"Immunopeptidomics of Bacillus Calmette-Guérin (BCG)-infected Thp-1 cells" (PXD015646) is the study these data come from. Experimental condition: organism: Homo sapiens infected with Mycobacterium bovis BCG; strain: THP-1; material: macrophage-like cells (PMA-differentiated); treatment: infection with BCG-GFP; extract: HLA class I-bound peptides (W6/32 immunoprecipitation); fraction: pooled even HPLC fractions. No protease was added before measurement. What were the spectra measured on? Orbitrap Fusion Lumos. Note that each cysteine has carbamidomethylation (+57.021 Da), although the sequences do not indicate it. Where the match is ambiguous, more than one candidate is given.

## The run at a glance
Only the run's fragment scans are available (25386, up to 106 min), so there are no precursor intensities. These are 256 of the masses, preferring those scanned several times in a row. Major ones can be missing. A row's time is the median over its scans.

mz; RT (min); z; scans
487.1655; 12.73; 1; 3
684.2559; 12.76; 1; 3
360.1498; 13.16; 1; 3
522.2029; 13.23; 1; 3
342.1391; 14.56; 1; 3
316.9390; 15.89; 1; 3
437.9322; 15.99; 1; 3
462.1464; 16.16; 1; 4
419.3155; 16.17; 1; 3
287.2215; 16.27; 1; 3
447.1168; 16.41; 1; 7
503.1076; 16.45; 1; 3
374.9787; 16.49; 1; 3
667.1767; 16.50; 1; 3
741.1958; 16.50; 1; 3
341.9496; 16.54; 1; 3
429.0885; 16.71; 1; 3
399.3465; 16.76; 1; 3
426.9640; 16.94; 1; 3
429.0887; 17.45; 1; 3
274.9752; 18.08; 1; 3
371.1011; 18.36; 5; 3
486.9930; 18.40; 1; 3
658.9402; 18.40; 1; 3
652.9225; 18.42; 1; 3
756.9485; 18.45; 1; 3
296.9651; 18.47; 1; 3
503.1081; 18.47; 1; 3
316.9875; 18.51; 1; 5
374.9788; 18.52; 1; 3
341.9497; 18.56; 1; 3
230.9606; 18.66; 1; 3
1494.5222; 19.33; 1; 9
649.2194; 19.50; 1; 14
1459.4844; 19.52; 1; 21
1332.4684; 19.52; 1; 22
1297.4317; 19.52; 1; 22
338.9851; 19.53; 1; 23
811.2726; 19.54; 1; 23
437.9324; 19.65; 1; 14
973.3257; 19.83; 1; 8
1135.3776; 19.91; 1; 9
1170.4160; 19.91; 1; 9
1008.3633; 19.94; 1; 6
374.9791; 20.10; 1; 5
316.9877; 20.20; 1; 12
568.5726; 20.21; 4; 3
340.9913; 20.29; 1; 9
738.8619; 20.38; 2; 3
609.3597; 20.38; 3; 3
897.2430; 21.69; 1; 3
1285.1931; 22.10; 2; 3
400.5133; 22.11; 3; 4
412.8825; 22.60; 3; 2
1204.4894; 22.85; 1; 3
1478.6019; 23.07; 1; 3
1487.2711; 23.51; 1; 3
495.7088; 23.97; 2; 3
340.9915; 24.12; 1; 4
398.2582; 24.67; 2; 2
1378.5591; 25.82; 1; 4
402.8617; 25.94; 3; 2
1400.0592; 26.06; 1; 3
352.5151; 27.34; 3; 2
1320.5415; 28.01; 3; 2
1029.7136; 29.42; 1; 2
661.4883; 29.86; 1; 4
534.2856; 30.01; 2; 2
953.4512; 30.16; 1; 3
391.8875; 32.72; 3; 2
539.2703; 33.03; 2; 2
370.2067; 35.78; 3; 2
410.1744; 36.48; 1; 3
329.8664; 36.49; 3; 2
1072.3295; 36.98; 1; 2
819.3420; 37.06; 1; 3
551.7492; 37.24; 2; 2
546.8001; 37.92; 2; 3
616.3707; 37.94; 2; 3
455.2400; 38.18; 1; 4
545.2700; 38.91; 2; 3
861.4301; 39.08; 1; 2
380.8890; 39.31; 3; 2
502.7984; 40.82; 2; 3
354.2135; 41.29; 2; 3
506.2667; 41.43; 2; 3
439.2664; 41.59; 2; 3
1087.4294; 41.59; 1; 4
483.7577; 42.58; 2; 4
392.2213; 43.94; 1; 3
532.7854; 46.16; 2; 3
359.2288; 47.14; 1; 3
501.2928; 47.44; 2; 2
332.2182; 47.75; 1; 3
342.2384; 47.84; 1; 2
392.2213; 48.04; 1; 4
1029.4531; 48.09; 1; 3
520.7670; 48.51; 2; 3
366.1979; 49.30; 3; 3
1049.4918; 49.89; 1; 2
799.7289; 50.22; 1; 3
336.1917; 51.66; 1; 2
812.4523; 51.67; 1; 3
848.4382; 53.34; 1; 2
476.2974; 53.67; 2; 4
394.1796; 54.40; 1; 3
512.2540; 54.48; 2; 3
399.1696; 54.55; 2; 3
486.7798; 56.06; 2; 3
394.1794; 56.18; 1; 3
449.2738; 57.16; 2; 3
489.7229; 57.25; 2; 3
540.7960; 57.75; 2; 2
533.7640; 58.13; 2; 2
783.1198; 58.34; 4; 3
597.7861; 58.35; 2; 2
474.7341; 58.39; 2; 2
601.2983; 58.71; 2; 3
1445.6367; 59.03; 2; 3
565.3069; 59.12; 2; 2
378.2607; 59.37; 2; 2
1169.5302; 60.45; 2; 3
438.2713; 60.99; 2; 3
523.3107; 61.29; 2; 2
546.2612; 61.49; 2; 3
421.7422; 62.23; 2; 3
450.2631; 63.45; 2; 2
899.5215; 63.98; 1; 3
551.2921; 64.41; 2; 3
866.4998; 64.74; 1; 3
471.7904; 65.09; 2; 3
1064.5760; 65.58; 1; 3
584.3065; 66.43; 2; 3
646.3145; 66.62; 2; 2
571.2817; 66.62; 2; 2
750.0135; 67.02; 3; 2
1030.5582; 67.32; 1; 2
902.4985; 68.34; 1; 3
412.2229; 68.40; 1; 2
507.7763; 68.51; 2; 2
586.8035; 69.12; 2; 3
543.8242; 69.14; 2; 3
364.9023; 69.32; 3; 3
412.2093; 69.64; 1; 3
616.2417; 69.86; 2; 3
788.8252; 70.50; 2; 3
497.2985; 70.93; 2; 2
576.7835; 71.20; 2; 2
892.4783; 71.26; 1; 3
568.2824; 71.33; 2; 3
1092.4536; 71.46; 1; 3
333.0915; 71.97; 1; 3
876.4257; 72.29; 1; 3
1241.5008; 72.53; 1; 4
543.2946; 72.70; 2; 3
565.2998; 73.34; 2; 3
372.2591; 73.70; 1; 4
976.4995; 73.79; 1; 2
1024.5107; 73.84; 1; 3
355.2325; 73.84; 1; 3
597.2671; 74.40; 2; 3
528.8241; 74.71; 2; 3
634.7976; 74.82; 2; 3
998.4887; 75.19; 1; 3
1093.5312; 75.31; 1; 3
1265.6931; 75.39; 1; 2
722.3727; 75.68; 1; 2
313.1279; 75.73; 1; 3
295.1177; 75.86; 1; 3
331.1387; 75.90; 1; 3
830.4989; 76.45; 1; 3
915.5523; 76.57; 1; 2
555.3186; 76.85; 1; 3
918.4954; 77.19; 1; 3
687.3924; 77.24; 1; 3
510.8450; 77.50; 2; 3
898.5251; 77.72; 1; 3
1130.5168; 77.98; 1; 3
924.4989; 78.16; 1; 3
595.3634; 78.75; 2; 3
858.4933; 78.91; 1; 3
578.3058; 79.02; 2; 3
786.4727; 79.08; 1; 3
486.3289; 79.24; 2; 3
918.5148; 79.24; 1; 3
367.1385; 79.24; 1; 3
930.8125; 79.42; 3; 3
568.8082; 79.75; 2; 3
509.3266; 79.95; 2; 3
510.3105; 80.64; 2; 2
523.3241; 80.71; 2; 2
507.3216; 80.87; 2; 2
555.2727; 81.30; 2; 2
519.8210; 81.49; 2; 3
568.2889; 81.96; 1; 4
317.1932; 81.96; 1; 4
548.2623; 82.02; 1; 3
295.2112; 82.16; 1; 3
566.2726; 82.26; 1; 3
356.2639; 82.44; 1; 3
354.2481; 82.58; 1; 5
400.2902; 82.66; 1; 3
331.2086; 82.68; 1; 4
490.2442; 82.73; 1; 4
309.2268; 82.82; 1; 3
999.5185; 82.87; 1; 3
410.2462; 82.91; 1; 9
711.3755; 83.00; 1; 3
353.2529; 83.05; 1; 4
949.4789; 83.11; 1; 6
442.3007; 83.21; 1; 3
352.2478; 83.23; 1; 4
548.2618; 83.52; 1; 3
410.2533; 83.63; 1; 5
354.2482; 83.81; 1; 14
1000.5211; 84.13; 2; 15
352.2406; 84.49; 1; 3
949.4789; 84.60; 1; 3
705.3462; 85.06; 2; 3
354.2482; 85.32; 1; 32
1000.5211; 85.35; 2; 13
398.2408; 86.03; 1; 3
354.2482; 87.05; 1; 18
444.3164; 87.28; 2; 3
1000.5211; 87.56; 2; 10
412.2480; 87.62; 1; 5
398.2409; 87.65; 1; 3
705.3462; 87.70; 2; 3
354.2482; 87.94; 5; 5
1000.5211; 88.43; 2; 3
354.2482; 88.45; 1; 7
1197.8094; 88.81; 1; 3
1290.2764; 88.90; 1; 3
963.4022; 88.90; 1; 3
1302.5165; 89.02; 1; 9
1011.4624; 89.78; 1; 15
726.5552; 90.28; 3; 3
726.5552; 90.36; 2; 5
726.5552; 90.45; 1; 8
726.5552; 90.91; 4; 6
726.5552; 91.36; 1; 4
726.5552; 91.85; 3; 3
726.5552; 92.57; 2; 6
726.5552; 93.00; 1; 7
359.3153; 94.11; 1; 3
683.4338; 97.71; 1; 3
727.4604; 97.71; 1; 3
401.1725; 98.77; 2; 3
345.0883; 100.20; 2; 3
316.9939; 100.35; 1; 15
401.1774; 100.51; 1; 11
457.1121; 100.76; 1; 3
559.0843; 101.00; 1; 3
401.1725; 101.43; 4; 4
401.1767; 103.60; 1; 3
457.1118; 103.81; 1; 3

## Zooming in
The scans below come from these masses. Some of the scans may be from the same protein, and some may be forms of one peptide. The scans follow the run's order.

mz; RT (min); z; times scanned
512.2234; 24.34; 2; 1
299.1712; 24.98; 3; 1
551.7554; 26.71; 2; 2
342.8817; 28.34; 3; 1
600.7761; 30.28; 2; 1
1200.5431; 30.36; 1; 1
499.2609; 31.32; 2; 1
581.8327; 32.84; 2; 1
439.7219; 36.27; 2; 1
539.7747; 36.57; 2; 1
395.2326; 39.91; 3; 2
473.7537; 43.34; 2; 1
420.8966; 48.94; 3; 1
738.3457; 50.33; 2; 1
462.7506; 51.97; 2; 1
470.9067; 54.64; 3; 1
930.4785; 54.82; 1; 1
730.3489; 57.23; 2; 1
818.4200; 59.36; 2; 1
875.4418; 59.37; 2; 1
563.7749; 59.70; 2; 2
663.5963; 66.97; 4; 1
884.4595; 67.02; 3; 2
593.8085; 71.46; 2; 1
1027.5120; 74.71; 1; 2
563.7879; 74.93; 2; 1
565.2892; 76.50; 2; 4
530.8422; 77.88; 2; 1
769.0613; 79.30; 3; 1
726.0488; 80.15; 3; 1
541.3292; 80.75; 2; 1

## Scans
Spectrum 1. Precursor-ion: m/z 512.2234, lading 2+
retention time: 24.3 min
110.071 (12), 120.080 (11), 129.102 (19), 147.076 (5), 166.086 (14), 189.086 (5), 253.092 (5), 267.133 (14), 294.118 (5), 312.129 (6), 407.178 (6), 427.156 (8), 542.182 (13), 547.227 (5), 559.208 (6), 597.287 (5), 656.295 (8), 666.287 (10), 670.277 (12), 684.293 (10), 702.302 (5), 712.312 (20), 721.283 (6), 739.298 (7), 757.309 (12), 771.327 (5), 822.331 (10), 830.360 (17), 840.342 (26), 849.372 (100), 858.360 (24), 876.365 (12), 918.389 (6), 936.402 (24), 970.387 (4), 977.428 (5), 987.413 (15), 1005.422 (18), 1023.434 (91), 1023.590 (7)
Ion assignments: 166.086 [y1]; 267.133 [y2]; 597.287 [y5]; 712.312 [y6]; 849.372 [y7]; 936.402 [y8]; 312.129 [b3]; 427.156 [b4]; 542.182 [b5]; 670.277 [b6]; 757.309 [b7]; 858.360 [b8]; 918.389 [y8-H2O]; 294.118 [b3-H2O]; 739.298 [b7-H2O]; 840.342 [b8-H2O]; 147.076 [a2]; 830.360 [a8]; 1023.434 [precursor]; 189.086 [internal ST]; 253.092 [internal HD]; 110.071 [immonium H]; 120.080 [immonium F]
Hits:
1. SSHDDKSTF	0.99
Protein: UPF0711 protein C18orf21 (C18orf21, Q32NC0, Homo sapiens)

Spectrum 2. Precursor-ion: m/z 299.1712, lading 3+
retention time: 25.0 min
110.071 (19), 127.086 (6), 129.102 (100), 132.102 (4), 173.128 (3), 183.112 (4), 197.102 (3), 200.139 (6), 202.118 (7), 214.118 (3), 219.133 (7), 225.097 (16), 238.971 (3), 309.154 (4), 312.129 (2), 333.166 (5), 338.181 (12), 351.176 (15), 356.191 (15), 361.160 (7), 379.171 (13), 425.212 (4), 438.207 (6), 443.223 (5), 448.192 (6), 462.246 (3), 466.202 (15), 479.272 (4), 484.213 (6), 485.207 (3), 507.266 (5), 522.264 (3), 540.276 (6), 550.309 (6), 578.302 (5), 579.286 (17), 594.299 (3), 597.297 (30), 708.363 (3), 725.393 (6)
Ion assignments: 132.102 [y1]; 219.133 [y2]; 356.191 [y3]; 443.223 [y4]; 540.276 [y5]; 597.297 [y6]; 725.393 [y7]; 338.181 [y3-H2O]; 425.212 [y4-H2O]; 522.264 [y5-H2O]; 579.286 [y6-H2O]; 708.363 [y7-NH3]; 312.129 [internal SHS]; 379.171 [internal GPSH]; 110.071 [immonium H]
Hits:
1. VAKGPSHSL	0.99
Protein: Coiled-coil domain-containing protein 107 (CCDC107, Q8WV48, Homo sapiens)

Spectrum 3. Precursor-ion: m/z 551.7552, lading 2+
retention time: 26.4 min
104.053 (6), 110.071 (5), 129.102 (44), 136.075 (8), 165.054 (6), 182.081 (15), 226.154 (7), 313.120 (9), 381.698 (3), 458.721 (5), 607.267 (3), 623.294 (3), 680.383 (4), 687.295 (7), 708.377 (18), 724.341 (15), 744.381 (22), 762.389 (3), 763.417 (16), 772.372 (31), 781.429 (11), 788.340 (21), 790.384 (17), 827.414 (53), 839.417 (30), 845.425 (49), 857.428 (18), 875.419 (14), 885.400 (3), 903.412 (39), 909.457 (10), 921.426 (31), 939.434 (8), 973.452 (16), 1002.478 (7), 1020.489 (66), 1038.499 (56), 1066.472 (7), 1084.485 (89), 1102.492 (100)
Ion assignments: 182.081 [y1]; 313.120 [y2]; 687.295 [y5]; 788.340 [y6]; 458.721 [y7(2+)]; 973.452 [y8]; 790.384 [b7]; 921.426 [b8]; 623.294 [y5-CH4SO]; 724.341 [y6-CH4SO]; 909.457 [y8-CH4SO]; 772.372 [b7-H2O]; 857.428 [b8-CH4SO]; 903.412 [b8-H2O]; 762.389 [a7]; 1102.492 [precursor]; 104.053 [immonium M]; 136.075 [immonium Y]
Hits:
1. EGKTRM[Oxidation]AMY	0.99
Protein: Serine/threonine-protein kinase 10 (STK10, O94804, Homo sapiens)

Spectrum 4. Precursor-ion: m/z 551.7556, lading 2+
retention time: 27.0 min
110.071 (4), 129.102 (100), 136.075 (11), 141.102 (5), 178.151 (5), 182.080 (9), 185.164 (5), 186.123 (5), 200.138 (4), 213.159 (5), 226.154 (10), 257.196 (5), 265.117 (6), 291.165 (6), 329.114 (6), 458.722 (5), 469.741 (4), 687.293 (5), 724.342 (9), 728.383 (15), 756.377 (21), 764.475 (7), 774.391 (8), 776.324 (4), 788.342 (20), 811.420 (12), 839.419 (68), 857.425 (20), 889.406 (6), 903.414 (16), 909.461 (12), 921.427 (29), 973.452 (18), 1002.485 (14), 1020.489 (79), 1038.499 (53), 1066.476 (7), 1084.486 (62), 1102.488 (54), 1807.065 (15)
The same precursor as scan 3. A modification may sit on another residue here, which would move the fragments between the two sites. The peaks in common include scan 3's b8, y1, y5, y6, y7(2+) and y8.
Ion assignments: 182.080 [y1]; 329.114 [y2]; 687.293 [y5]; 788.342 [y6]; 458.722 [y7(2+)]; 973.452 [y8]; 774.391 [b7]; 921.427 [b8]; 265.117 [y2-CH4SO]; 724.342 [y6-CH4SO]; 909.461 [y8-CH4SO]; 756.377 [b7-H2O]; 857.425 [b8-CH4SO]; 903.414 [b8-H2O]; 136.075 [immonium Y]
Hits:
1. EGKTRMAM[Oxidation]Y	0.99
Protein: Serine/threonine-protein kinase 10 (STK10, O94804, Homo sapiens)

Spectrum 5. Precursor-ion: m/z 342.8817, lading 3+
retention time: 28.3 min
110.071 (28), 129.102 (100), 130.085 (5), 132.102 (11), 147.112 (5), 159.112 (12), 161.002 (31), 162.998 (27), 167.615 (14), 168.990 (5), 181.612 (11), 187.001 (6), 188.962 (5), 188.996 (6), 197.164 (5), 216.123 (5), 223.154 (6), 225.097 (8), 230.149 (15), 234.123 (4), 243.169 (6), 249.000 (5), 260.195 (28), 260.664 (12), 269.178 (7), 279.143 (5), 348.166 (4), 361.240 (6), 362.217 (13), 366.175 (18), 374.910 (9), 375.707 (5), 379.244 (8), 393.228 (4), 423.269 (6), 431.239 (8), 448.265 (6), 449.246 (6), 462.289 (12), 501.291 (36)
Ion assignments: 132.102 [y1]; 260.195 [y2]; 361.240 [y3]; 462.289 [y4]; 393.228 [y7(2+)]; 379.244 [b3]; 448.265 [b8(2+)]; 243.169 [y2-NH3]; 362.217 [b3-NH3]; 181.612 [b3-NH3(2+)]; 449.246 [b4-NH3]; 375.707 [b7-NH3(2+)]; 110.071 [immonium H]
Hits:
1. KLHSVTTKL	0.99
Protein: Olfactomedin-like protein 2B (OLFML2B, Q68BL8, Homo sapiens)

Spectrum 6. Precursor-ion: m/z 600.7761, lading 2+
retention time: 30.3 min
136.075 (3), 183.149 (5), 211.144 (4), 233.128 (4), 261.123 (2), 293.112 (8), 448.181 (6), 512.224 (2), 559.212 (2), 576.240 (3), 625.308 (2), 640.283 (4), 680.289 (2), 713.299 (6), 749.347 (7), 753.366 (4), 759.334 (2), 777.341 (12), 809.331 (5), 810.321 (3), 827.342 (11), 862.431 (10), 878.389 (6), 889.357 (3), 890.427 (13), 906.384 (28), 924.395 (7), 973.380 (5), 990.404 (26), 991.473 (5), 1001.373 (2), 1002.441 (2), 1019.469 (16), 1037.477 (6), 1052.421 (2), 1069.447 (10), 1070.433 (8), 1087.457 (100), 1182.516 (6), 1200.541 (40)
Ion assignments: 448.181 [y3]; 576.240 [y4]; 713.299 [y5]; 827.342 [y6]; 990.404 [y7]; 1087.457 [y8]; 211.144 [b2]; 625.308 [b5]; 753.366 [b6]; 890.427 [b7]; 1019.469 [b8]; 293.112 [y2-H2O]; 559.212 [y4-NH3]; 809.331 [y6-H2O]; 810.321 [y6-NH3]; 973.380 [y7-NH3]; 1069.447 [y8-H2O]; 1070.433 [y8-NH3]; 1002.441 [b8-NH3]; 183.149 [a2]; 862.431 [a7]; 991.473 [a8]; 1200.541 [precursor]; 233.128 [internal PY-CO]; 261.123 [internal PY]; 512.224 [internal PYNH]; 640.283 [internal PYNHQ]; 777.341 [internal PYNHQH]; 136.075 [immonium Y]
Hits:
1. LPYNHQHEY	0.99
Protein: Acyl-CoA 6-desaturase (FADS2, O95864, Homo sapiens)

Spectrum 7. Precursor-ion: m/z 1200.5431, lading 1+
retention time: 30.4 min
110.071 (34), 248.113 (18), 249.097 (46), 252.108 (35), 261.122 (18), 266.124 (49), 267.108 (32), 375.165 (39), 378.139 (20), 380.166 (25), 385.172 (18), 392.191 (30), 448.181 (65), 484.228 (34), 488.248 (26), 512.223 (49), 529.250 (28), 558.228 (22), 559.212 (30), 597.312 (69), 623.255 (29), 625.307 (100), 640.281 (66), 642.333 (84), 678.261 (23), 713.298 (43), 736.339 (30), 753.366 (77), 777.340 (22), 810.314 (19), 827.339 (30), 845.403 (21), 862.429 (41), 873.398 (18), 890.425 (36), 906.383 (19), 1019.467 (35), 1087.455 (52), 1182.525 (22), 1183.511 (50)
Same neutral mass as scan 6, in a different charge state and at about the same time. Shared peaks include that scan's b5, b6, b7, b8, y3, y5, y6 and y8.
Ion assignments: 448.181 [y3]; 713.298 [y5]; 827.339 [y6]; 1087.455 [y8]; 488.248 [b4]; 625.307 [b5]; 753.366 [b6]; 890.425 [b7]; 1019.467 [b8]; 558.228 [y4-H2O]; 559.212 [y4-NH3]; 810.314 [y6-NH3]; 736.339 [b6-NH3]; 873.398 [b7-NH3]; 597.312 [a5]; 862.429 [a7]; 1182.525 [precursor-H2O]; 1183.511 [precursor-NH3]; 249.097 [internal HE-H2O]; 252.108 [internal NH]; 261.122 [internal PY]; 266.124 [internal HQ]; 267.108 [internal HE]; 375.165 [internal PYN]; 380.166 [internal NHQ]; 512.223 [internal PYNH]; 640.281 [internal PYNHQ]; 777.340 [internal PYNHQH]; 110.071 [immonium H]
Hits:
1. LPYNHQHEY	0.99
Protein: Acyl-CoA 6-desaturase (FADS2, O95864, Homo sapiens)

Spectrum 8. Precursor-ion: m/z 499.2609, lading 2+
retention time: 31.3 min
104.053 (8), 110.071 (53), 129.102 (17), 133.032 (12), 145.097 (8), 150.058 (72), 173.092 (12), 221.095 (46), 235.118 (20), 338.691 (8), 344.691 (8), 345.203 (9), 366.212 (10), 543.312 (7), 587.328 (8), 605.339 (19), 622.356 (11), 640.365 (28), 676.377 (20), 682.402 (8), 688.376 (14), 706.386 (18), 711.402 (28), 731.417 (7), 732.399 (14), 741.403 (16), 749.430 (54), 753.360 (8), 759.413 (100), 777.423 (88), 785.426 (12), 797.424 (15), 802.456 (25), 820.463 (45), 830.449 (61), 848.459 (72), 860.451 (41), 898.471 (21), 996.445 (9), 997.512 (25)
Ion assignments: 150.058 [y1]; 221.095 [y2]; 860.451 [y8]; 235.118 [b2]; 605.339 [b5]; 706.386 [b6]; 777.423 [b7]; 848.459 [b8]; 345.203 [b3-H2O]; 587.328 [b5-H2O]; 688.376 [b6-H2O]; 344.691 [b6-H2O(2+)]; 759.413 [b7-H2O]; 830.449 [b8-H2O]; 749.430 [a7]; 820.463 [a8]; 997.512 [precursor]; 145.097 [internal TA-CO]; 173.092 [internal TA]; 640.365 [internal PKIETA]; 104.053 [immonium M]; 110.071 [immonium H]
Hits:
1. HPKIETAAM	0.99
Protein: Prolow-density lipoprotein receptor-related protein 1 (LRP1, Q07954, Homo sapiens)

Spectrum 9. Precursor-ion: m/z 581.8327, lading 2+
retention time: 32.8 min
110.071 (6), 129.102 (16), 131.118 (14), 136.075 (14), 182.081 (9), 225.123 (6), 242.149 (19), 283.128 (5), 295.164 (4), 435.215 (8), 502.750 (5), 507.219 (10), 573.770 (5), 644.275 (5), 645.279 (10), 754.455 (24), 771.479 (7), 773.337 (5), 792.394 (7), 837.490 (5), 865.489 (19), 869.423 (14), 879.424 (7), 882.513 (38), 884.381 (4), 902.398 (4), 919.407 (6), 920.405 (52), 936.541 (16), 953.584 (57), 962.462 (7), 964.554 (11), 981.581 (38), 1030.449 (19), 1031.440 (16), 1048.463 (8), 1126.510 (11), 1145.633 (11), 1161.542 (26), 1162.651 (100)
Ion assignments: 182.081 [y1]; 754.455 [b6]; 882.513 [b7]; 981.581 [b8]; 865.489 [b7-NH3]; 964.554 [b8-NH3]; 953.584 [a8]; 1162.651 [precursor]; 136.075 [immonium Y]
Hits:
1. VQRKLEQVY	0.90
Protein: Pyrin (MEFV, O15553, Homo sapiens)

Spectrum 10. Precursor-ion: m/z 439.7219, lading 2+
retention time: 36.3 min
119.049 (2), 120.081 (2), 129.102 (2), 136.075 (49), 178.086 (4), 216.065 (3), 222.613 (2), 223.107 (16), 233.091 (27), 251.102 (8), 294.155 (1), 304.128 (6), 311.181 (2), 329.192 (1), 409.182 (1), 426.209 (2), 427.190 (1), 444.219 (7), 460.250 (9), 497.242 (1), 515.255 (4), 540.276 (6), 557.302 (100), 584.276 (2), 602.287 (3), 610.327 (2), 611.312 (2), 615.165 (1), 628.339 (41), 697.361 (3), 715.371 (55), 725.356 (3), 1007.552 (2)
Ion assignments: 460.250 [y4]; 557.302 [y5]; 628.339 [y6]; 715.371 [y7]; 251.102 [b2]; 540.276 [y5-NH3]; 610.327 [y6-H2O]; 611.312 [y6-NH3]; 697.361 [y7-H2O]; 233.091 [b2-H2O]; 304.128 [b3-H2O]; 223.107 [a2]; 311.181 [internal PGR]; 426.209 [internal PGRD]; 136.075 [immonium Y]
Hits:
1. YSAPGRDL	0.99
Protein: Proteasome subunit beta type-1 (PSMB1, P20618, Homo sapiens)

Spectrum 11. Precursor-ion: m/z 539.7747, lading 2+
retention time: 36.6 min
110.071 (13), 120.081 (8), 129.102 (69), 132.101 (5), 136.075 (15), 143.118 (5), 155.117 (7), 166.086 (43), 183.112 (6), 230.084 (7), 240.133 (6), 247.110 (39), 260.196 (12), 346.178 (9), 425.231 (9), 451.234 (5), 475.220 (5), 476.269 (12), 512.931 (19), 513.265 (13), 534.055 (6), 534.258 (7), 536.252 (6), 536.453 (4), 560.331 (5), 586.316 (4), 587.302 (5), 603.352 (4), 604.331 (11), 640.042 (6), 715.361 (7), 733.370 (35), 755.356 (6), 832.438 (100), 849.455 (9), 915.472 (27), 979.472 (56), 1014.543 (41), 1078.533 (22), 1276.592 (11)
Ion assignments: 132.101 [y1]; 260.196 [y2]; 476.269 [y4]; 604.331 [y5]; 733.370 [y6]; 832.438 [y7]; 979.472 [y8]; 247.110 [b2]; 346.178 [b3]; 475.220 [b4]; 586.316 [y5-H2O]; 587.302 [y5-NH3]; 715.361 [y6-H2O]; 915.472 [y8-CH4SO]; 183.112 [b2-CH4SO]; 755.356 [b7-CH4SO]; 1078.533 [precursor]
Hits:
1. VM[Oxidation]VEQSEKL	0.99
Protein: F-box DNA helicase 1 (FBH1, Q8NFZ0, Homo sapiens)

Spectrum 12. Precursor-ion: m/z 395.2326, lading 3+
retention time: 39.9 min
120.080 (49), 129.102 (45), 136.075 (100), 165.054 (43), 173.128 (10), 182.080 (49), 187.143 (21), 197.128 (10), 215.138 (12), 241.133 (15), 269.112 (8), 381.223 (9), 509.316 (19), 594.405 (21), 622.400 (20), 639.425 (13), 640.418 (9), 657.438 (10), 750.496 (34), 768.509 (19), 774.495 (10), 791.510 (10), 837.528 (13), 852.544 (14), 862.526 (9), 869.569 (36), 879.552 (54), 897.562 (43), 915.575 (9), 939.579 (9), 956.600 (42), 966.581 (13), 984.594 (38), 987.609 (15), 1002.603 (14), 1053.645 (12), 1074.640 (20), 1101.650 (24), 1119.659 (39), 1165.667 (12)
Ion assignments: 182.080 [y1]; 269.112 [y2]; 640.418 [b5]; 768.509 [b6]; 915.575 [b7]; 1002.603 [b8]; 381.223 [b3-H2O]; 509.316 [b4-H2O]; 622.400 [b5-H2O]; 750.496 [b6-H2O]; 897.562 [b7-H2O]; 984.594 [b8-H2O]; 215.138 [a2]; 120.080 [immonium F]; 136.075 [immonium Y]
Hits:
1. ELRKLKFSY	0.99
Protein: DNA primase large subunit (PRIM2, P49643, Homo sapiens)

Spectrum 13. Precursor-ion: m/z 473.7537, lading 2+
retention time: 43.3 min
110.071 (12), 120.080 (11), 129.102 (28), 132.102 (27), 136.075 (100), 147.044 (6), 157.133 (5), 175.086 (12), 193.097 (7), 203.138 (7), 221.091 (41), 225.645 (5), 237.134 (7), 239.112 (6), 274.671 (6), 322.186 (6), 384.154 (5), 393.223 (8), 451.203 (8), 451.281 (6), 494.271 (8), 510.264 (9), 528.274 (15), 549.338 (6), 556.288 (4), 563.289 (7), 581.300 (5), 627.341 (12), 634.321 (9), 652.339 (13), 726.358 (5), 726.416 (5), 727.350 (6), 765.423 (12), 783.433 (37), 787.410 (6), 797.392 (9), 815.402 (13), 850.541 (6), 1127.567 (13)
Ion assignments: 132.102 [y1]; 203.138 [y2]; 528.274 [y5]; 627.341 [y6]; 726.416 [y7]; 783.433 [y8]; 221.091 [b2]; 556.288 [b5]; 815.402 [b8]; 510.264 [y5-H2O]; 765.423 [y8-H2O]; 726.358 [b7-H2O]; 797.392 [b8-H2O]; 193.097 [a2]; 787.410 [a8]; 237.134 [internal VH]; 239.112 [internal HT]; 393.223 [internal GVVH]; 110.071 [immonium H]; 136.075 [immonium Y]
Hits:
1. YGVVHTSAL	0.99
Protein: RAB11-binding protein RELCH (RELCH, Q9P260, Homo sapiens)

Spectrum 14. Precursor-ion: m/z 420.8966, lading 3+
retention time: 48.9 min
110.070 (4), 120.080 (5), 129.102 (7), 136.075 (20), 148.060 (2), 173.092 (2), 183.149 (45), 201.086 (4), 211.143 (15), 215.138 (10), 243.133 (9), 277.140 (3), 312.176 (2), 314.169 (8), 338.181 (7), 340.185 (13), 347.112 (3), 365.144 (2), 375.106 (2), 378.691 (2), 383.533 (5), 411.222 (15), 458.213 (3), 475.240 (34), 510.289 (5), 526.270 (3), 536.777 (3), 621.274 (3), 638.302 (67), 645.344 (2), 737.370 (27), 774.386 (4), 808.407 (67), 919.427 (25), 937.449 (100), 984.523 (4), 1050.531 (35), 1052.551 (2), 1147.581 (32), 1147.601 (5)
Ion assignments: 338.181 [y2]; 475.240 [y3]; 638.302 [y4]; 737.370 [y5]; 808.407 [y6]; 937.449 [y7]; 1050.531 [y8]; 1147.581 [y9]; 211.143 [b2]; 458.213 [y3-NH3]; 621.274 [y4-NH3]; 183.149 [a2]; 173.092 [internal EA-CO]; 201.086 [internal EA]; 215.138 [internal IE-CO]; 243.133 [internal IE]; 314.169 [internal IEA]; 340.185 [internal PIE]; 411.222 [internal PIEA]; 510.289 [internal PIEAV]; 110.070 [immonium H]; 136.075 [immonium Y]
Hits:
1. LPIEAVYHRY	0.99
Protein: HAUS augmin-like complex subunit 2 (HAUS2, Q9NVX0, Homo sapiens)

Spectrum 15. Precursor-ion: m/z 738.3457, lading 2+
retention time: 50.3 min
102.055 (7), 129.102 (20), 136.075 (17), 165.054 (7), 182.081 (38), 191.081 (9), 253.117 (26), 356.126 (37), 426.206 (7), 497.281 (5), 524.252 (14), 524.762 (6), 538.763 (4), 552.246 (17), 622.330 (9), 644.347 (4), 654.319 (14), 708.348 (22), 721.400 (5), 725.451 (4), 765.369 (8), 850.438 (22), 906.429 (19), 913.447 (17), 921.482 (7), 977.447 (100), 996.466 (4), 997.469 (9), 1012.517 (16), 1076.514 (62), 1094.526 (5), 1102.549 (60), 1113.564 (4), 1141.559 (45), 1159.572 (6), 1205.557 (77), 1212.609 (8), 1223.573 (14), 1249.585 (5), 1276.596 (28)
Ion assignments: 182.081 [y1]; 253.117 [y2]; 906.429 [y8]; 1102.549 [y10]; 1249.585 [y11]; 1094.526 [b10]; 1223.573 [b11]; 356.126 [b3-H2O]; 552.246 [b5-H2O]; 708.348 [b6-H2O]; 765.369 [b7-H2O]; 977.447 [b9-H2O]; 1076.514 [b10-H2O]; 538.763 [b10-H2O(2+)]; 1159.572 [b11-CH4SO]; 1205.557 [b11-H2O]; 1276.596 [b12-H2O]; 102.055 [a1]; 426.206 [internal RGPD]; 622.330 [internal PVRGPD]; 136.075 [immonium Y]
Hits:
1. EPM[Oxidation]PVRGPDVEAY	0.99
Protein: Transmembrane protein 9B (TMEM9B, Q9NQ34, Homo sapiens)

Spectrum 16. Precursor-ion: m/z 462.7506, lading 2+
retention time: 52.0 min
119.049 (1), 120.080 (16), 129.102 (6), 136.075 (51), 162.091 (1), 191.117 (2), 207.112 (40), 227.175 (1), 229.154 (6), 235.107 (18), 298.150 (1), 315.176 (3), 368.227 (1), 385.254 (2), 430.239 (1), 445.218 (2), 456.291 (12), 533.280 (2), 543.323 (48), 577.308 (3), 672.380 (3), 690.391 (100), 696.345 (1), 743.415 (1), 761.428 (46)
Ion assignments: 229.154 [y2]; 385.254 [y3]; 456.291 [y4]; 543.323 [y5]; 690.391 [y6]; 761.428 [y7]; 235.107 [b2]; 696.345 [b6]; 368.227 [y3-NH3]; 672.380 [y6-H2O]; 743.415 [y7-H2O]; 207.112 [a2]; 315.176 [internal SAR]; 120.080 [immonium F]; 136.075 [immonium Y]
Hits:
1. YAFSARPL	0.99
Protein: Glutathione peroxidase 1 (GPX1, P07203, Homo sapiens)

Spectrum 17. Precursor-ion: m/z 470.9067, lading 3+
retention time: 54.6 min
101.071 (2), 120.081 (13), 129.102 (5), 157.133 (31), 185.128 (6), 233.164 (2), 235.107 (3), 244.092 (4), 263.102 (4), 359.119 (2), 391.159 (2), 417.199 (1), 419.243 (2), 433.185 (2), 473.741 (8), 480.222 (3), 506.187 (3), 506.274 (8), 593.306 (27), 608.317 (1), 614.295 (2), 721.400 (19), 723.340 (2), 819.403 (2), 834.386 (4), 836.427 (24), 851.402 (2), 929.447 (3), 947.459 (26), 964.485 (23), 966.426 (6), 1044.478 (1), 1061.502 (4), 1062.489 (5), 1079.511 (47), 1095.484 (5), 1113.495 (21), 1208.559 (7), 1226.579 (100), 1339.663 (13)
Ion assignments: 419.243 [y3]; 506.274 [y4]; 593.306 [y5]; 721.400 [y6]; 836.427 [y7]; 964.485 [y8]; 1079.511 [y9]; 1226.579 [y10]; 1339.663 [y11]; 185.128 [b2]; 819.403 [y7-NH3]; 947.459 [y8-NH3]; 473.741 [y8-H2O(2+)]; 1061.502 [y9-H2O]; 1062.489 [y9-NH3]; 1208.559 [y10-H2O]; 157.133 [a2]; 235.107 [internal FD-CO]; 244.092 [internal DQ]; 263.102 [internal FD]; 359.119 [internal DQD]; 391.159 [internal FDQ]; 506.187 [internal FDQD]; 101.071 [immonium Q]; 120.081 [immonium F]
Hits:
1. ALFDQDKSSMRL	0.99
Protein: Copine-2 (CPNE2, Q96FN4, Homo sapiens)

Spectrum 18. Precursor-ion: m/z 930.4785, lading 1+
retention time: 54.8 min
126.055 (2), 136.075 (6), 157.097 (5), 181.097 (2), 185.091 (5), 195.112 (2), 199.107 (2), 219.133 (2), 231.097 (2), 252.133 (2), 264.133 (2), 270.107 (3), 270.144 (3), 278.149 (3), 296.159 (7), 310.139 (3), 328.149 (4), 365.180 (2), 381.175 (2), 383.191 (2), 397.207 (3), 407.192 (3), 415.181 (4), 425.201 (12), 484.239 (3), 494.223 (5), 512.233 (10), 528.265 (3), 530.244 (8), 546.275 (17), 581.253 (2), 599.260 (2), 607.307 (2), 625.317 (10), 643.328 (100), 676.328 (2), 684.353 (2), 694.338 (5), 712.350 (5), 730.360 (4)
Ion assignments: 219.133 [y2]; 546.275 [y5]; 643.328 [y6]; 730.360 [y7]; 712.350 [b7]; 528.265 [y5-H2O]; 625.317 [y6-H2O]; 694.338 [b7-H2O]; 684.353 [a7]; 157.097 [internal SP-CO]; 181.097 [internal PT-H2O]; 185.091 [internal SP]; 195.112 [internal PP]; 199.107 [internal PT]; 231.097 [internal TE]; 278.149 [internal PPT-H2O]; 296.159 [internal PPT]; 310.139 [internal PTE-H2O]; 328.149 [internal PTE]; 383.191 [internal SPPT]; 415.181 [internal PTES]; 425.201 [internal PPTE]; 512.233 [internal PPTES]
Hits:
1. LSSPPTESL	0.99
Protein: Protein transport protein Sec16A (SEC16A, O15027, Homo sapiens)

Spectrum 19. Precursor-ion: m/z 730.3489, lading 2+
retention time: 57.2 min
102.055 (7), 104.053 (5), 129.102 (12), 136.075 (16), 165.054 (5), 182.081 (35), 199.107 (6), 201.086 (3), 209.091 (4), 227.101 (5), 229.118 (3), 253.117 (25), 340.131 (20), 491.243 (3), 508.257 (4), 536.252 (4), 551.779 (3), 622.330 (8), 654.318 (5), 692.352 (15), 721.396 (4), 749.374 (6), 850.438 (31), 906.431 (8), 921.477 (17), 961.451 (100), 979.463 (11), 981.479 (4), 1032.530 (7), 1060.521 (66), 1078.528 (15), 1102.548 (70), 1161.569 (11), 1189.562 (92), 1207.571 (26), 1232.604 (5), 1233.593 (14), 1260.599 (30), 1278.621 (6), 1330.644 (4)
Relative to scan 15, the neutral mass is about 15.99 Da lighter. Shared peaks include that scan's y1, y2, y8 and y10. Moved by the same mass: scan 15's b10 to 1078.528, b11 to 1207.571, y11 to 1233.593.
Ion assignments: 182.081 [y1]; 253.117 [y2]; 906.431 [y8]; 1102.548 [y10]; 551.779 [y10(2+)]; 1233.593 [y11]; 1330.644 [y12]; 227.101 [b2]; 979.463 [b9]; 1078.528 [b10]; 1207.571 [b11]; 1278.621 [b12]; 209.091 [b2-H2O]; 340.131 [b3-H2O]; 536.252 [b5-H2O]; 692.352 [b6-H2O]; 749.374 [b7-H2O]; 961.451 [b9-H2O]; 1060.521 [b10-H2O]; 1189.562 [b11-H2O]; 1260.599 [b12-H2O]; 102.055 [a1]; 199.107 [a2]; 201.086 [internal EA]; 229.118 [internal VE]; 622.330 [internal PVRGPD]; 104.053 [immonium M]; 136.075 [immonium Y]
Hits:
1. EPMPVRGPDVEAY	0.99
Protein: Transmembrane protein 9B (TMEM9B, Q9NQ34, Homo sapiens)

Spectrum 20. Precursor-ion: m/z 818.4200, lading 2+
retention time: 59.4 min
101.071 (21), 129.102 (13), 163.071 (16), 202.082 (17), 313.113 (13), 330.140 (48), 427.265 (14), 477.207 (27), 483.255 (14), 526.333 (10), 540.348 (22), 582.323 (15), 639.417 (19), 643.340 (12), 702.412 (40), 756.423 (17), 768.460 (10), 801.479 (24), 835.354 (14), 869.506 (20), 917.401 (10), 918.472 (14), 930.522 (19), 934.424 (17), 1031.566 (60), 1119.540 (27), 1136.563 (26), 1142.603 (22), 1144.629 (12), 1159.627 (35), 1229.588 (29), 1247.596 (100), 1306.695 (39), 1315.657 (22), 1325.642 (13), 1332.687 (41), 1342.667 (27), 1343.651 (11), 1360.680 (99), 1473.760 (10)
Ion assignments: 163.071 [y2]; 702.412 [y7]; 801.479 [y8]; 930.522 [y9]; 1031.566 [y10]; 1159.627 [y11]; 1306.695 [y12]; 202.082 [b2]; 330.140 [b3]; 477.207 [b4]; 835.354 [b7]; 934.424 [b8]; 1119.540 [b10]; 1247.596 [b11]; 1360.680 [b12]; 1473.760 [b13]; 1142.603 [y11-NH3]; 313.113 [b3-NH3]; 917.401 [b8-NH3]; 1229.588 [b11-H2O]; 1342.667 [b12-H2O]; 1343.651 [b12-NH3]; 1332.687 [a12]; 427.265 [internal GKQL]; 101.071 [immonium Q]
Hits:
1. SNQFQTEVGKQLISG	0.99
Protein: Integrin beta-2 (ITGB2, P05107, Homo sapiens)

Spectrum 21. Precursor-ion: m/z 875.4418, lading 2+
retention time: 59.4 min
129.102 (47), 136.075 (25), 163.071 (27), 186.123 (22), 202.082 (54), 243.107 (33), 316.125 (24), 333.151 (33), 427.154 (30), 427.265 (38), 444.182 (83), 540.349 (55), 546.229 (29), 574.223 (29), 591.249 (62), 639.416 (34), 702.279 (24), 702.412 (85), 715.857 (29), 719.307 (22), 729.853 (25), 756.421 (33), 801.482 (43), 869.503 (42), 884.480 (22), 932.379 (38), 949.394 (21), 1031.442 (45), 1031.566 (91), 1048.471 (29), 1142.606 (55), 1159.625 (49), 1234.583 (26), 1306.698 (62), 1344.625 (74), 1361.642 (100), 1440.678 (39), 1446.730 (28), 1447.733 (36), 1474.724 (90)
Compared with scan 20, this peptide measures about 114.04 Da heavier. The peaks in common include that scan's y2, y7, y8, y10, y11 and y12. Shifted by that mass: that scan's b2 to 316.125 (b3 here), b3 to 444.182 (b4 here), b4 to 591.249 (b5 here), b7 to 949.394 (b8 here), b8 to 1048.471 (b9 here).
Ion assignments: 163.071 [y2]; 702.412 [y7]; 801.482 [y8]; 1031.566 [y10]; 1159.625 [y11]; 1306.698 [y12]; 202.082 [b2]; 316.125 [b3]; 444.182 [b4]; 591.249 [b5]; 719.307 [b6]; 949.394 [b8]; 1048.471 [b9]; 1361.642 [b12]; 1474.724 [b13]; 1142.606 [y11-NH3]; 427.154 [b4-NH3]; 574.223 [b5-NH3]; 702.279 [b6-NH3]; 932.379 [b8-NH3]; 1031.442 [b9-NH3]; 1344.625 [b12-NH3]; 1446.730 [a13]; 186.123 [internal GK]; 243.107 [internal NQ]; 427.265 [internal GKQL]; 1447.733 [a13 M+1]
Hits:
1. NSNQFQTEVGKQLISG	0.99
Protein: Integrin beta-2 (ITGB2, P05107, Homo sapiens)

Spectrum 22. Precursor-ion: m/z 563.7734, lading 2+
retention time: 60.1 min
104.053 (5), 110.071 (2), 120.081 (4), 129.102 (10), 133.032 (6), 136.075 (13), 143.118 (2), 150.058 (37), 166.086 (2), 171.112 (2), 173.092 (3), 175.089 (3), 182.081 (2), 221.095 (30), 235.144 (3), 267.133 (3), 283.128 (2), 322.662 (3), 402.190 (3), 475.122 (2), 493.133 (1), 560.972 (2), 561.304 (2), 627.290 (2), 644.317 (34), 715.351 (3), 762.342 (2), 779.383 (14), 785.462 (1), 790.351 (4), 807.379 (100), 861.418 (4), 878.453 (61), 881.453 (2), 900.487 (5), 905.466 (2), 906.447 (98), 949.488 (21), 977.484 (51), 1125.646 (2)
Ion assignments: 150.058 [y1]; 221.095 [y2]; 881.453 [y7]; 402.190 [b3]; 644.317 [b5]; 322.662 [b5(2+)]; 807.379 [b6]; 906.447 [b7]; 977.484 [b8]; 627.290 [b5-NH3]; 790.351 [b6-NH3]; 779.383 [a6]; 878.453 [a7]; 949.488 [a8]; 143.118 [internal VA-CO]; 171.112 [internal VA]; 104.053 [immonium M]; 136.075 [immonium Y]
Hits:
1. NMRIEYVAM	0.99
Protein: KICSTOR complex protein SZT2 (SZT2, Q5T011, Homo sapiens)

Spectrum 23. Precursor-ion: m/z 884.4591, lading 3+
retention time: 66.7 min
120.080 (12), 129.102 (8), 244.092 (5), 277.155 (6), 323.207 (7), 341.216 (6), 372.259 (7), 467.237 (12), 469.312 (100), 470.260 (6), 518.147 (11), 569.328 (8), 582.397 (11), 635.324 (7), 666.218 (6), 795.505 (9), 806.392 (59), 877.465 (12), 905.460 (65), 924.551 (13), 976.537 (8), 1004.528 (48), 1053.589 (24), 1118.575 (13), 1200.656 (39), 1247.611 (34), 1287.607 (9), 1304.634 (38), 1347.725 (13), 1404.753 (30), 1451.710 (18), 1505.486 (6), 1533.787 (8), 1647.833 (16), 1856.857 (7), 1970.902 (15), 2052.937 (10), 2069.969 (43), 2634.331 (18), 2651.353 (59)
Ion assignments: 372.259 [y3]; 469.312 [y4]; 582.397 [y5]; 795.505 [y7]; 924.551 [y8]; 1053.589 [y9]; 1200.656 [y10]; 1347.725 [y11]; 1404.753 [y12]; 1533.787 [y13]; 1647.833 [y14]; 467.237 [b3]; 635.324 [b5]; 806.392 [b7]; 905.460 [b8]; 1004.528 [b9]; 1118.575 [b10]; 1247.611 [b11]; 1304.634 [b12]; 1451.710 [b13]; 1856.857 [b16]; 1970.902 [b17]; 2069.969 [b18]; 129.102 [y1-H2O]; 1287.607 [b12-NH3]; 2052.937 [b18-NH3]; 877.465 [a8]; 976.537 [a9]; 2651.353 [precursor]; 244.092 [internal NE]; 323.207 [internal PPK]; 120.080 [immonium F]
Hits:
1. RYFPAGNVVNEGFFEENVLPPKK	0.99
Protein: Golgi-associated plant pathogenesis-related protein 1 (GLIPR2, Q9H4G4, Homo sapiens)

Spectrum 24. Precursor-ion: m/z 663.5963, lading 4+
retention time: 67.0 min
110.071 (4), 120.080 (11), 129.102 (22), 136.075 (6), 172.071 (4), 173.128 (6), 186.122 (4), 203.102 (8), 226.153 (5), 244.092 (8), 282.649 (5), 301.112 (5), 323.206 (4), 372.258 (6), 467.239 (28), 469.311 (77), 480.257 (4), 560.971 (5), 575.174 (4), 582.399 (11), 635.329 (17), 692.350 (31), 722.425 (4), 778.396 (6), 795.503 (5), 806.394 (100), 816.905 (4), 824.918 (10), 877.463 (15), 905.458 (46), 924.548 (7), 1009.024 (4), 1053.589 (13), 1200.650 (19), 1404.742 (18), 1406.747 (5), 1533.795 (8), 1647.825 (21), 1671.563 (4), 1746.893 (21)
The same neutral mass as scan 23, in a different charge state and at about the same time. The peaks in common include that scan's y5, y7, y8, y9, y10, y12, y13 and y14.
Ion assignments: 372.258 [y3]; 469.311 [y4]; 582.399 [y5]; 795.503 [y7]; 924.548 [y8]; 1053.589 [y9]; 1200.650 [y10]; 1404.742 [y12]; 1533.795 [y13]; 1647.825 [y14]; 1746.893 [y15]; 1009.024 [y18(2+)]; 467.239 [b3]; 282.649 [b4(2+)]; 635.329 [b5]; 692.350 [b6]; 806.394 [b7]; 905.458 [b8]; 129.102 [y1-H2O]; 778.396 [a7]; 877.463 [a8]; 172.071 [internal GN]; 226.153 [internal PK]; 244.092 [internal NE]; 301.112 [internal NEG]; 323.206 [internal PPK]; 120.080 [immonium F]; 136.075 [immonium Y]
Hits:
1. RYFPAGNVVNEGFFEENVLPPKK	0.99
Protein: Golgi-associated plant pathogenesis-related protein 1 (GLIPR2, Q9H4G4, Homo sapiens)

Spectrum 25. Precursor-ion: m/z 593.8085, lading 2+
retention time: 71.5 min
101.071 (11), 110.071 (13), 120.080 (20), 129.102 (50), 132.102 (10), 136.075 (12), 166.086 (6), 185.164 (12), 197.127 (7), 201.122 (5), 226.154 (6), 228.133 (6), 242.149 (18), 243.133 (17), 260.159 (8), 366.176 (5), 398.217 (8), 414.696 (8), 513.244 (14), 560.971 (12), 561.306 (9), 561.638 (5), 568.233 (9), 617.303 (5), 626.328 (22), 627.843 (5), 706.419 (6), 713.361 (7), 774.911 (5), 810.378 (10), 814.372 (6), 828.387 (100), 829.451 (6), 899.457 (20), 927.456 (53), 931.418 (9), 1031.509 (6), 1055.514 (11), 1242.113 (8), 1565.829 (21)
Ion assignments: 132.102 [y1]; 260.159 [y2]; 398.217 [b3]; 513.244 [b4]; 626.328 [b5]; 713.361 [b6]; 828.387 [b7]; 414.696 [b7(2+)]; 927.456 [b8]; 1055.514 [b9]; 242.149 [y2-H2O]; 243.133 [y2-NH3]; 810.378 [b7-H2O]; 899.457 [a8]; 201.122 [internal IS]; 228.133 [internal VQ]; 366.176 [internal LHD]; 101.071 [immonium Q]; 110.071 [immonium H]; 120.080 [immonium F]
Hits:
1. FLHDISDVQL	0.99
Protein: Ceramide synthase 1 (CERS1, P27544, Homo sapiens)

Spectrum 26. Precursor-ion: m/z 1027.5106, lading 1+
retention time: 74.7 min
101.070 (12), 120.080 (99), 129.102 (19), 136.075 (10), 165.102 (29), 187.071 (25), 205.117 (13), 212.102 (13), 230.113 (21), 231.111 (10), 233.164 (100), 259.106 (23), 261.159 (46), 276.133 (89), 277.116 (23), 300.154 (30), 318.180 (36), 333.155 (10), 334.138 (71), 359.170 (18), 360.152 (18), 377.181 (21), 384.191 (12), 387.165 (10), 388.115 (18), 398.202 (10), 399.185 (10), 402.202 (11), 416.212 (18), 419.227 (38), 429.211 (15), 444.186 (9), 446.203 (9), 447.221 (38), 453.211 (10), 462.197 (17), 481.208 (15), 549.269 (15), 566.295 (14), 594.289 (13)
Ion assignments: 205.117 [y2]; 261.159 [b2]; 318.180 [b3]; 447.221 [b4]; 594.289 [b5]; 416.212 [y4-H2O]; 429.211 [b4-H2O]; 233.164 [a2]; 419.227 [a4]; 566.295 [a5]; 300.154 [internal IGE]; 334.138 [internal GEF]; 359.170 [internal FQT-H2O]; 377.181 [internal FQT]; 462.197 [internal GEFQ]; 101.070 [immonium Q]; 120.080 [immonium F]
Hits:
1. FIGEFQTSV	0.99
Protein: Copine-2 (CPNE2, Q96FN4, Homo sapiens)

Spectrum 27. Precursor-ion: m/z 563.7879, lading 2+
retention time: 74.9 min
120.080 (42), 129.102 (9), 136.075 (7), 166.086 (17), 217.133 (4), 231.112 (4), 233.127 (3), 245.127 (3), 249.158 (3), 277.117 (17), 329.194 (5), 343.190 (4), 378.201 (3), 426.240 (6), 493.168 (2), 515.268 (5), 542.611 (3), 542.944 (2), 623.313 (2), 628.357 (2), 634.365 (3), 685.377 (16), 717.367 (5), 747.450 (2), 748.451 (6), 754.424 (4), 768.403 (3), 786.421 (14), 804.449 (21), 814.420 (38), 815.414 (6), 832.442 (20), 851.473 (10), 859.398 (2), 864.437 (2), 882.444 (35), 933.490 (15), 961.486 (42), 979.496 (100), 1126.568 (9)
Ion assignments: 166.086 [y1]; 768.403 [y6]; 882.444 [y7]; 979.496 [y8]; 245.127 [b2]; 515.268 [b4]; 628.357 [b5]; 685.377 [b6]; 343.190 [b6(2+)]; 832.442 [b7]; 961.486 [b8]; 277.117 [y2-H2O]; 864.437 [y7-H2O]; 815.414 [b7-NH3]; 217.133 [a2]; 804.449 [a7]; 933.490 [a8]; 1126.568 [precursor]; 120.080 [immonium F]
Hits:
1. FPNRLGFEF	0.99
Protein: Zinc finger and SCAN domain-containing protein 32 (ZSCAN32, Q9NX65, Homo sapiens)

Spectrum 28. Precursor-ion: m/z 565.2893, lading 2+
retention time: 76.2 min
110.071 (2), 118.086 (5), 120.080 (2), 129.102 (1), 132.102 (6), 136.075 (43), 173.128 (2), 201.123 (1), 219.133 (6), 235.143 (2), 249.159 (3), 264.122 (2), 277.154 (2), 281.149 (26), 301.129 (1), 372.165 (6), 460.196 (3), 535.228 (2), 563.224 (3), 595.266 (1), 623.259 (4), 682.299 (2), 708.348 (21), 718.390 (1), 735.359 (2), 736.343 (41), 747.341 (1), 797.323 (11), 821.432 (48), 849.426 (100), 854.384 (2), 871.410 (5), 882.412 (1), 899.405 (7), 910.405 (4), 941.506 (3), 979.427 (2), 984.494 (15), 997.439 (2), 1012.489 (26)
Ion assignments: 118.086 [y1]; 281.149 [y2]; 941.506 [y7]; 460.196 [b4]; 623.259 [b5]; 736.343 [b6]; 849.426 [b7]; 1012.489 [b8]; 595.266 [a5]; 708.348 [a6]; 821.432 [a7]; 984.494 [a8]; 249.159 [internal YL-CO]; 277.154 [internal YL]; 136.075 [immonium Y]
Hits:
1. GMDRYLIYV	0.99
Protein: Integrin beta-2 (ITGB2, P05107, Homo sapiens)

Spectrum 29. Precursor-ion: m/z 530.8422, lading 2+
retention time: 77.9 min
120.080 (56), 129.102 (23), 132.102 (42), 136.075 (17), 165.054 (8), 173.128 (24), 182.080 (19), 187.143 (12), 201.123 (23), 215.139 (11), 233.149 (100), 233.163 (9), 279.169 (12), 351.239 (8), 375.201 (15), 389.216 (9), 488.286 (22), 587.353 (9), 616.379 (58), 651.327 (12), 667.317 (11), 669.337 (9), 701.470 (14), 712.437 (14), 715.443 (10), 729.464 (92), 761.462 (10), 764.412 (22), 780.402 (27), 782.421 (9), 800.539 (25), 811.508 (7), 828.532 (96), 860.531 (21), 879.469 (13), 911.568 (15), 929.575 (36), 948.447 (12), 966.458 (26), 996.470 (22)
Ion assignments: 132.102 [y1]; 233.149 [y2]; 616.379 [b5]; 729.464 [b6]; 828.532 [b7]; 929.575 [b8]; 215.139 [y2-H2O]; 712.437 [b6-NH3]; 811.508 [b7-NH3]; 911.568 [b8-H2O]; 701.470 [a6]; 800.539 [a7]; 173.128 [internal VT-CO]; 201.123 [internal VT]; 375.201 [internal VQF]; 389.216 [internal QFI]; 488.286 [internal IVQF]; 120.080 [immonium F]
Hits:
1. KIVQFIVTL	0.99
Protein: Heat shock factor protein 2 (HSF2, Q03933, Homo sapiens)

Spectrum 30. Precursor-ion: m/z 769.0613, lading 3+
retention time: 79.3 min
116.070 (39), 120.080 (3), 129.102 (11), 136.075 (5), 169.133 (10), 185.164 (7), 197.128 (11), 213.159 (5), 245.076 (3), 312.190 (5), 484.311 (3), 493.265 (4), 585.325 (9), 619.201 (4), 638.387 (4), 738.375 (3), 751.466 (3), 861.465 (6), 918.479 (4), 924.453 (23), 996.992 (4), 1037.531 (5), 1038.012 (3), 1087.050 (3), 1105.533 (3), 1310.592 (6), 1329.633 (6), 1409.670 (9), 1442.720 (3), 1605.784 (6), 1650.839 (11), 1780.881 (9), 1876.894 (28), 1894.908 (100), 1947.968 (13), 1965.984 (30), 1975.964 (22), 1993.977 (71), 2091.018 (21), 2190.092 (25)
Ion assignments: 116.070 [y1]; 312.190 [y3]; 638.387 [y6]; 245.076 [b2]; 585.325 [b5]; 861.465 [b7]; 1105.533 [b9]; 1780.881 [b14]; 1894.908 [b15]; 1993.977 [b16]; 2091.018 [b17]; 2190.092 [b18]; 197.128 [y2-H2O]; 1876.894 [b15-H2O]; 1975.964 [b16-H2O]; 1087.050 [b18-NH3(2+)]; 1965.984 [a16]; 136.075 [immonium Y]
Hits:
1. EDVKIYLDENYERINVPVP	0.99
Protein: Integral membrane protein 2C (ITM2C, Q9NQX7, Homo sapiens)

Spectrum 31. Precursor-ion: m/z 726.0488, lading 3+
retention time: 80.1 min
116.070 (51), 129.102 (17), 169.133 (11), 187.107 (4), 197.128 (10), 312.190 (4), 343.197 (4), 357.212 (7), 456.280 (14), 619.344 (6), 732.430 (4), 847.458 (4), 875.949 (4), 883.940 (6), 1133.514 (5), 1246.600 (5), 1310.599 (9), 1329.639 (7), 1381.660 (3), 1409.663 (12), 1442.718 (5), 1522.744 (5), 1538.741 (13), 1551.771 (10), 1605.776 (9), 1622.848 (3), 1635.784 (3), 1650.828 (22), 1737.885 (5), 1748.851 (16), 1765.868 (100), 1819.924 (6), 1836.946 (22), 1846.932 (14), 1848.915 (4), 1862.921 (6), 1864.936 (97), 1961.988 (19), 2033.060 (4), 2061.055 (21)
Compared with scan 30, the neutral mass is about 129.04 Da lighter. Shared peaks include scan 30's y1 and y3. Shifted by that mass: scan 30's b5 to 456.280 (b4 here), b7 to 732.430 (b6 here), b15 to 1765.868 (b14 here), b16 to 1864.936 (b15 here), b17 to 1961.988 (b16 here).
Ion assignments: 116.070 [y1]; 312.190 [y3]; 343.197 [b3]; 456.280 [b4]; 619.344 [b5]; 732.430 [b6]; 847.458 [b7]; 1538.741 [b12]; 1765.868 [b14]; 1864.936 [b15]; 1961.988 [b16]; 2061.055 [b17]; 197.128 [y2-H2O]; 1748.851 [b14-NH3]; 1846.932 [b15-H2O]; 187.107 [a2]; 1737.885 [a14]; 1836.946 [a15]; 2033.060 [a17]
Hits:
1. DVKIYLDENYERINVPVP	0.99
Protein: Integral membrane protein 2C (ITM2C, Q9NQX7, Homo sapiens)

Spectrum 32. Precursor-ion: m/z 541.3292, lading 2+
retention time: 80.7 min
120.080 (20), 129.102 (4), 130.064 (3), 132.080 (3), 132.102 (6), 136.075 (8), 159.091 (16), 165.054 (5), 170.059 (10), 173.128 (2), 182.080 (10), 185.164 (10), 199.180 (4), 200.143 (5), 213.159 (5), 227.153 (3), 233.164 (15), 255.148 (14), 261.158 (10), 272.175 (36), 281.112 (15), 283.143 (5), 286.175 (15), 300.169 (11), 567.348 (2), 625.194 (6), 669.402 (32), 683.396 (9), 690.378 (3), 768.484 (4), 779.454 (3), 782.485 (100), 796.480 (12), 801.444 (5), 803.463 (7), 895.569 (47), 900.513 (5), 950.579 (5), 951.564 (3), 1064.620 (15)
Ion assignments: 132.102 [y1]; 286.175 [y3]; 669.402 [y6]; 782.485 [y7]; 895.569 [y8]; 300.169 [b2]; 683.396 [b5]; 796.480 [b6]; 779.454 [b6-NH3]; 272.175 [a2]; 768.484 [a6]; 159.091 [immonium W]
Hits:
1. WLINRLPGL	0.99
Protein: Lysine-specific demethylase 2B (KDM2B, Q8NHM5, Homo sapiens)

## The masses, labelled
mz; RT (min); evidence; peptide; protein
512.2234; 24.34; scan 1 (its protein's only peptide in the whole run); SSHDDKSTF; C18orf21 (rests on one peptide)
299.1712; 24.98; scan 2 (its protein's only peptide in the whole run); VAKGPSHSL; CCDC107 (rests on one peptide)
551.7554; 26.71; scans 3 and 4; EGKTRM[Oxidation]AMY; STK10
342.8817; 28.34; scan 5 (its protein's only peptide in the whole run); KLHSVTTKL; OLFML2B (rests on one peptide)
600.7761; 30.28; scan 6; LPYNHQHEY; FADS2
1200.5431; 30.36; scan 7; LPYNHQHEY; FADS2
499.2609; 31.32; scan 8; HPKIETAAM; LRP1
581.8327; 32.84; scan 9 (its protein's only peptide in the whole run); VQRKLEQVY; MEFV (rests on one peptide)
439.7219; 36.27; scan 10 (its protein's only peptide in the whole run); YSAPGRDL; PSMB1 (rests on one peptide)
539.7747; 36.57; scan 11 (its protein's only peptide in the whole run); VM[Oxidation]VEQSEKL; FBH1 (rests on one peptide)
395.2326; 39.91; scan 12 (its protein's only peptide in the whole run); ELRKLKFSY; PRIM2 (rests on one peptide)
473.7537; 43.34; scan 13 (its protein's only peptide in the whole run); YGVVHTSAL; RELCH (rests on one peptide)
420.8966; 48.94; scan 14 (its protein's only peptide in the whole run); LPIEAVYHRY; HAUS2 (rests on one peptide)
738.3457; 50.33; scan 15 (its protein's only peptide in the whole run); EPM[Oxidation]PVRGPDVEAY; TMEM9B (rests on one peptide)
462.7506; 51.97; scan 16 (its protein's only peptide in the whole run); YAFSARPL; GPX1 (rests on one peptide)
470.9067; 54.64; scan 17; ALFDQDKSSMRL; CPNE2
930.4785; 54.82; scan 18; LSSPPTESL; SEC16A
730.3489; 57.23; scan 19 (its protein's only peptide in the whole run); EPMPVRGPDVEAY; TMEM9B (rests on one peptide)
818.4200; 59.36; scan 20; SNQFQTEVGKQLISG; ITGB2
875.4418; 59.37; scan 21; NSNQFQTEVGKQLISG; ITGB2
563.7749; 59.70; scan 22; NMRIEYVAM; SZT2
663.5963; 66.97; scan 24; RYFPAGNVVNEGFFEENVLPPKK; GLIPR2
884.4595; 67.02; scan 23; RYFPAGNVVNEGFFEENVLPPKK; GLIPR2
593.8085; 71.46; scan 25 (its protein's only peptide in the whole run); FLHDISDVQL; CERS1 (rests on one peptide)
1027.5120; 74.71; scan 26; FIGEFQTSV; CPNE2
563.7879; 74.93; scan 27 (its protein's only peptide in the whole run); FPNRLGFEF; ZSCAN32 (rests on one peptide)
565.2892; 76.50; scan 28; GMDRYLIYV; ITGB2
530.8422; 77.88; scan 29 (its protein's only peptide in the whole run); KIVQFIVTL; HSF2 (rests on one peptide)
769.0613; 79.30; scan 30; EDVKIYLDENYERINVPVP; ITM2C
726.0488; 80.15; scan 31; DVKIYLDENYERINVPVP; ITM2C
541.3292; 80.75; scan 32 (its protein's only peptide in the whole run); WLINRLPGL; KDM2B (rests on one peptide)

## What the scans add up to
- Scans 17 and 26: 2 peptides of Copine-2 (CPNE2, Q96FN4, Homo sapiens). These scans cover residues 94-105 and 241-249 of its 548 residues.
- Scans 20, 21 and 28: 3 peptides of Integrin beta-2 (ITGB2, P05107, Homo sapiens). These scans cover residues 213-228 and 681-689 of its 769 residues.
- Scans 30 and 31: 2 peptides of Integral membrane protein 2C (ITM2C, Q9NQX7, Homo sapiens). These scans cover residues 116-134 of its 267 residues.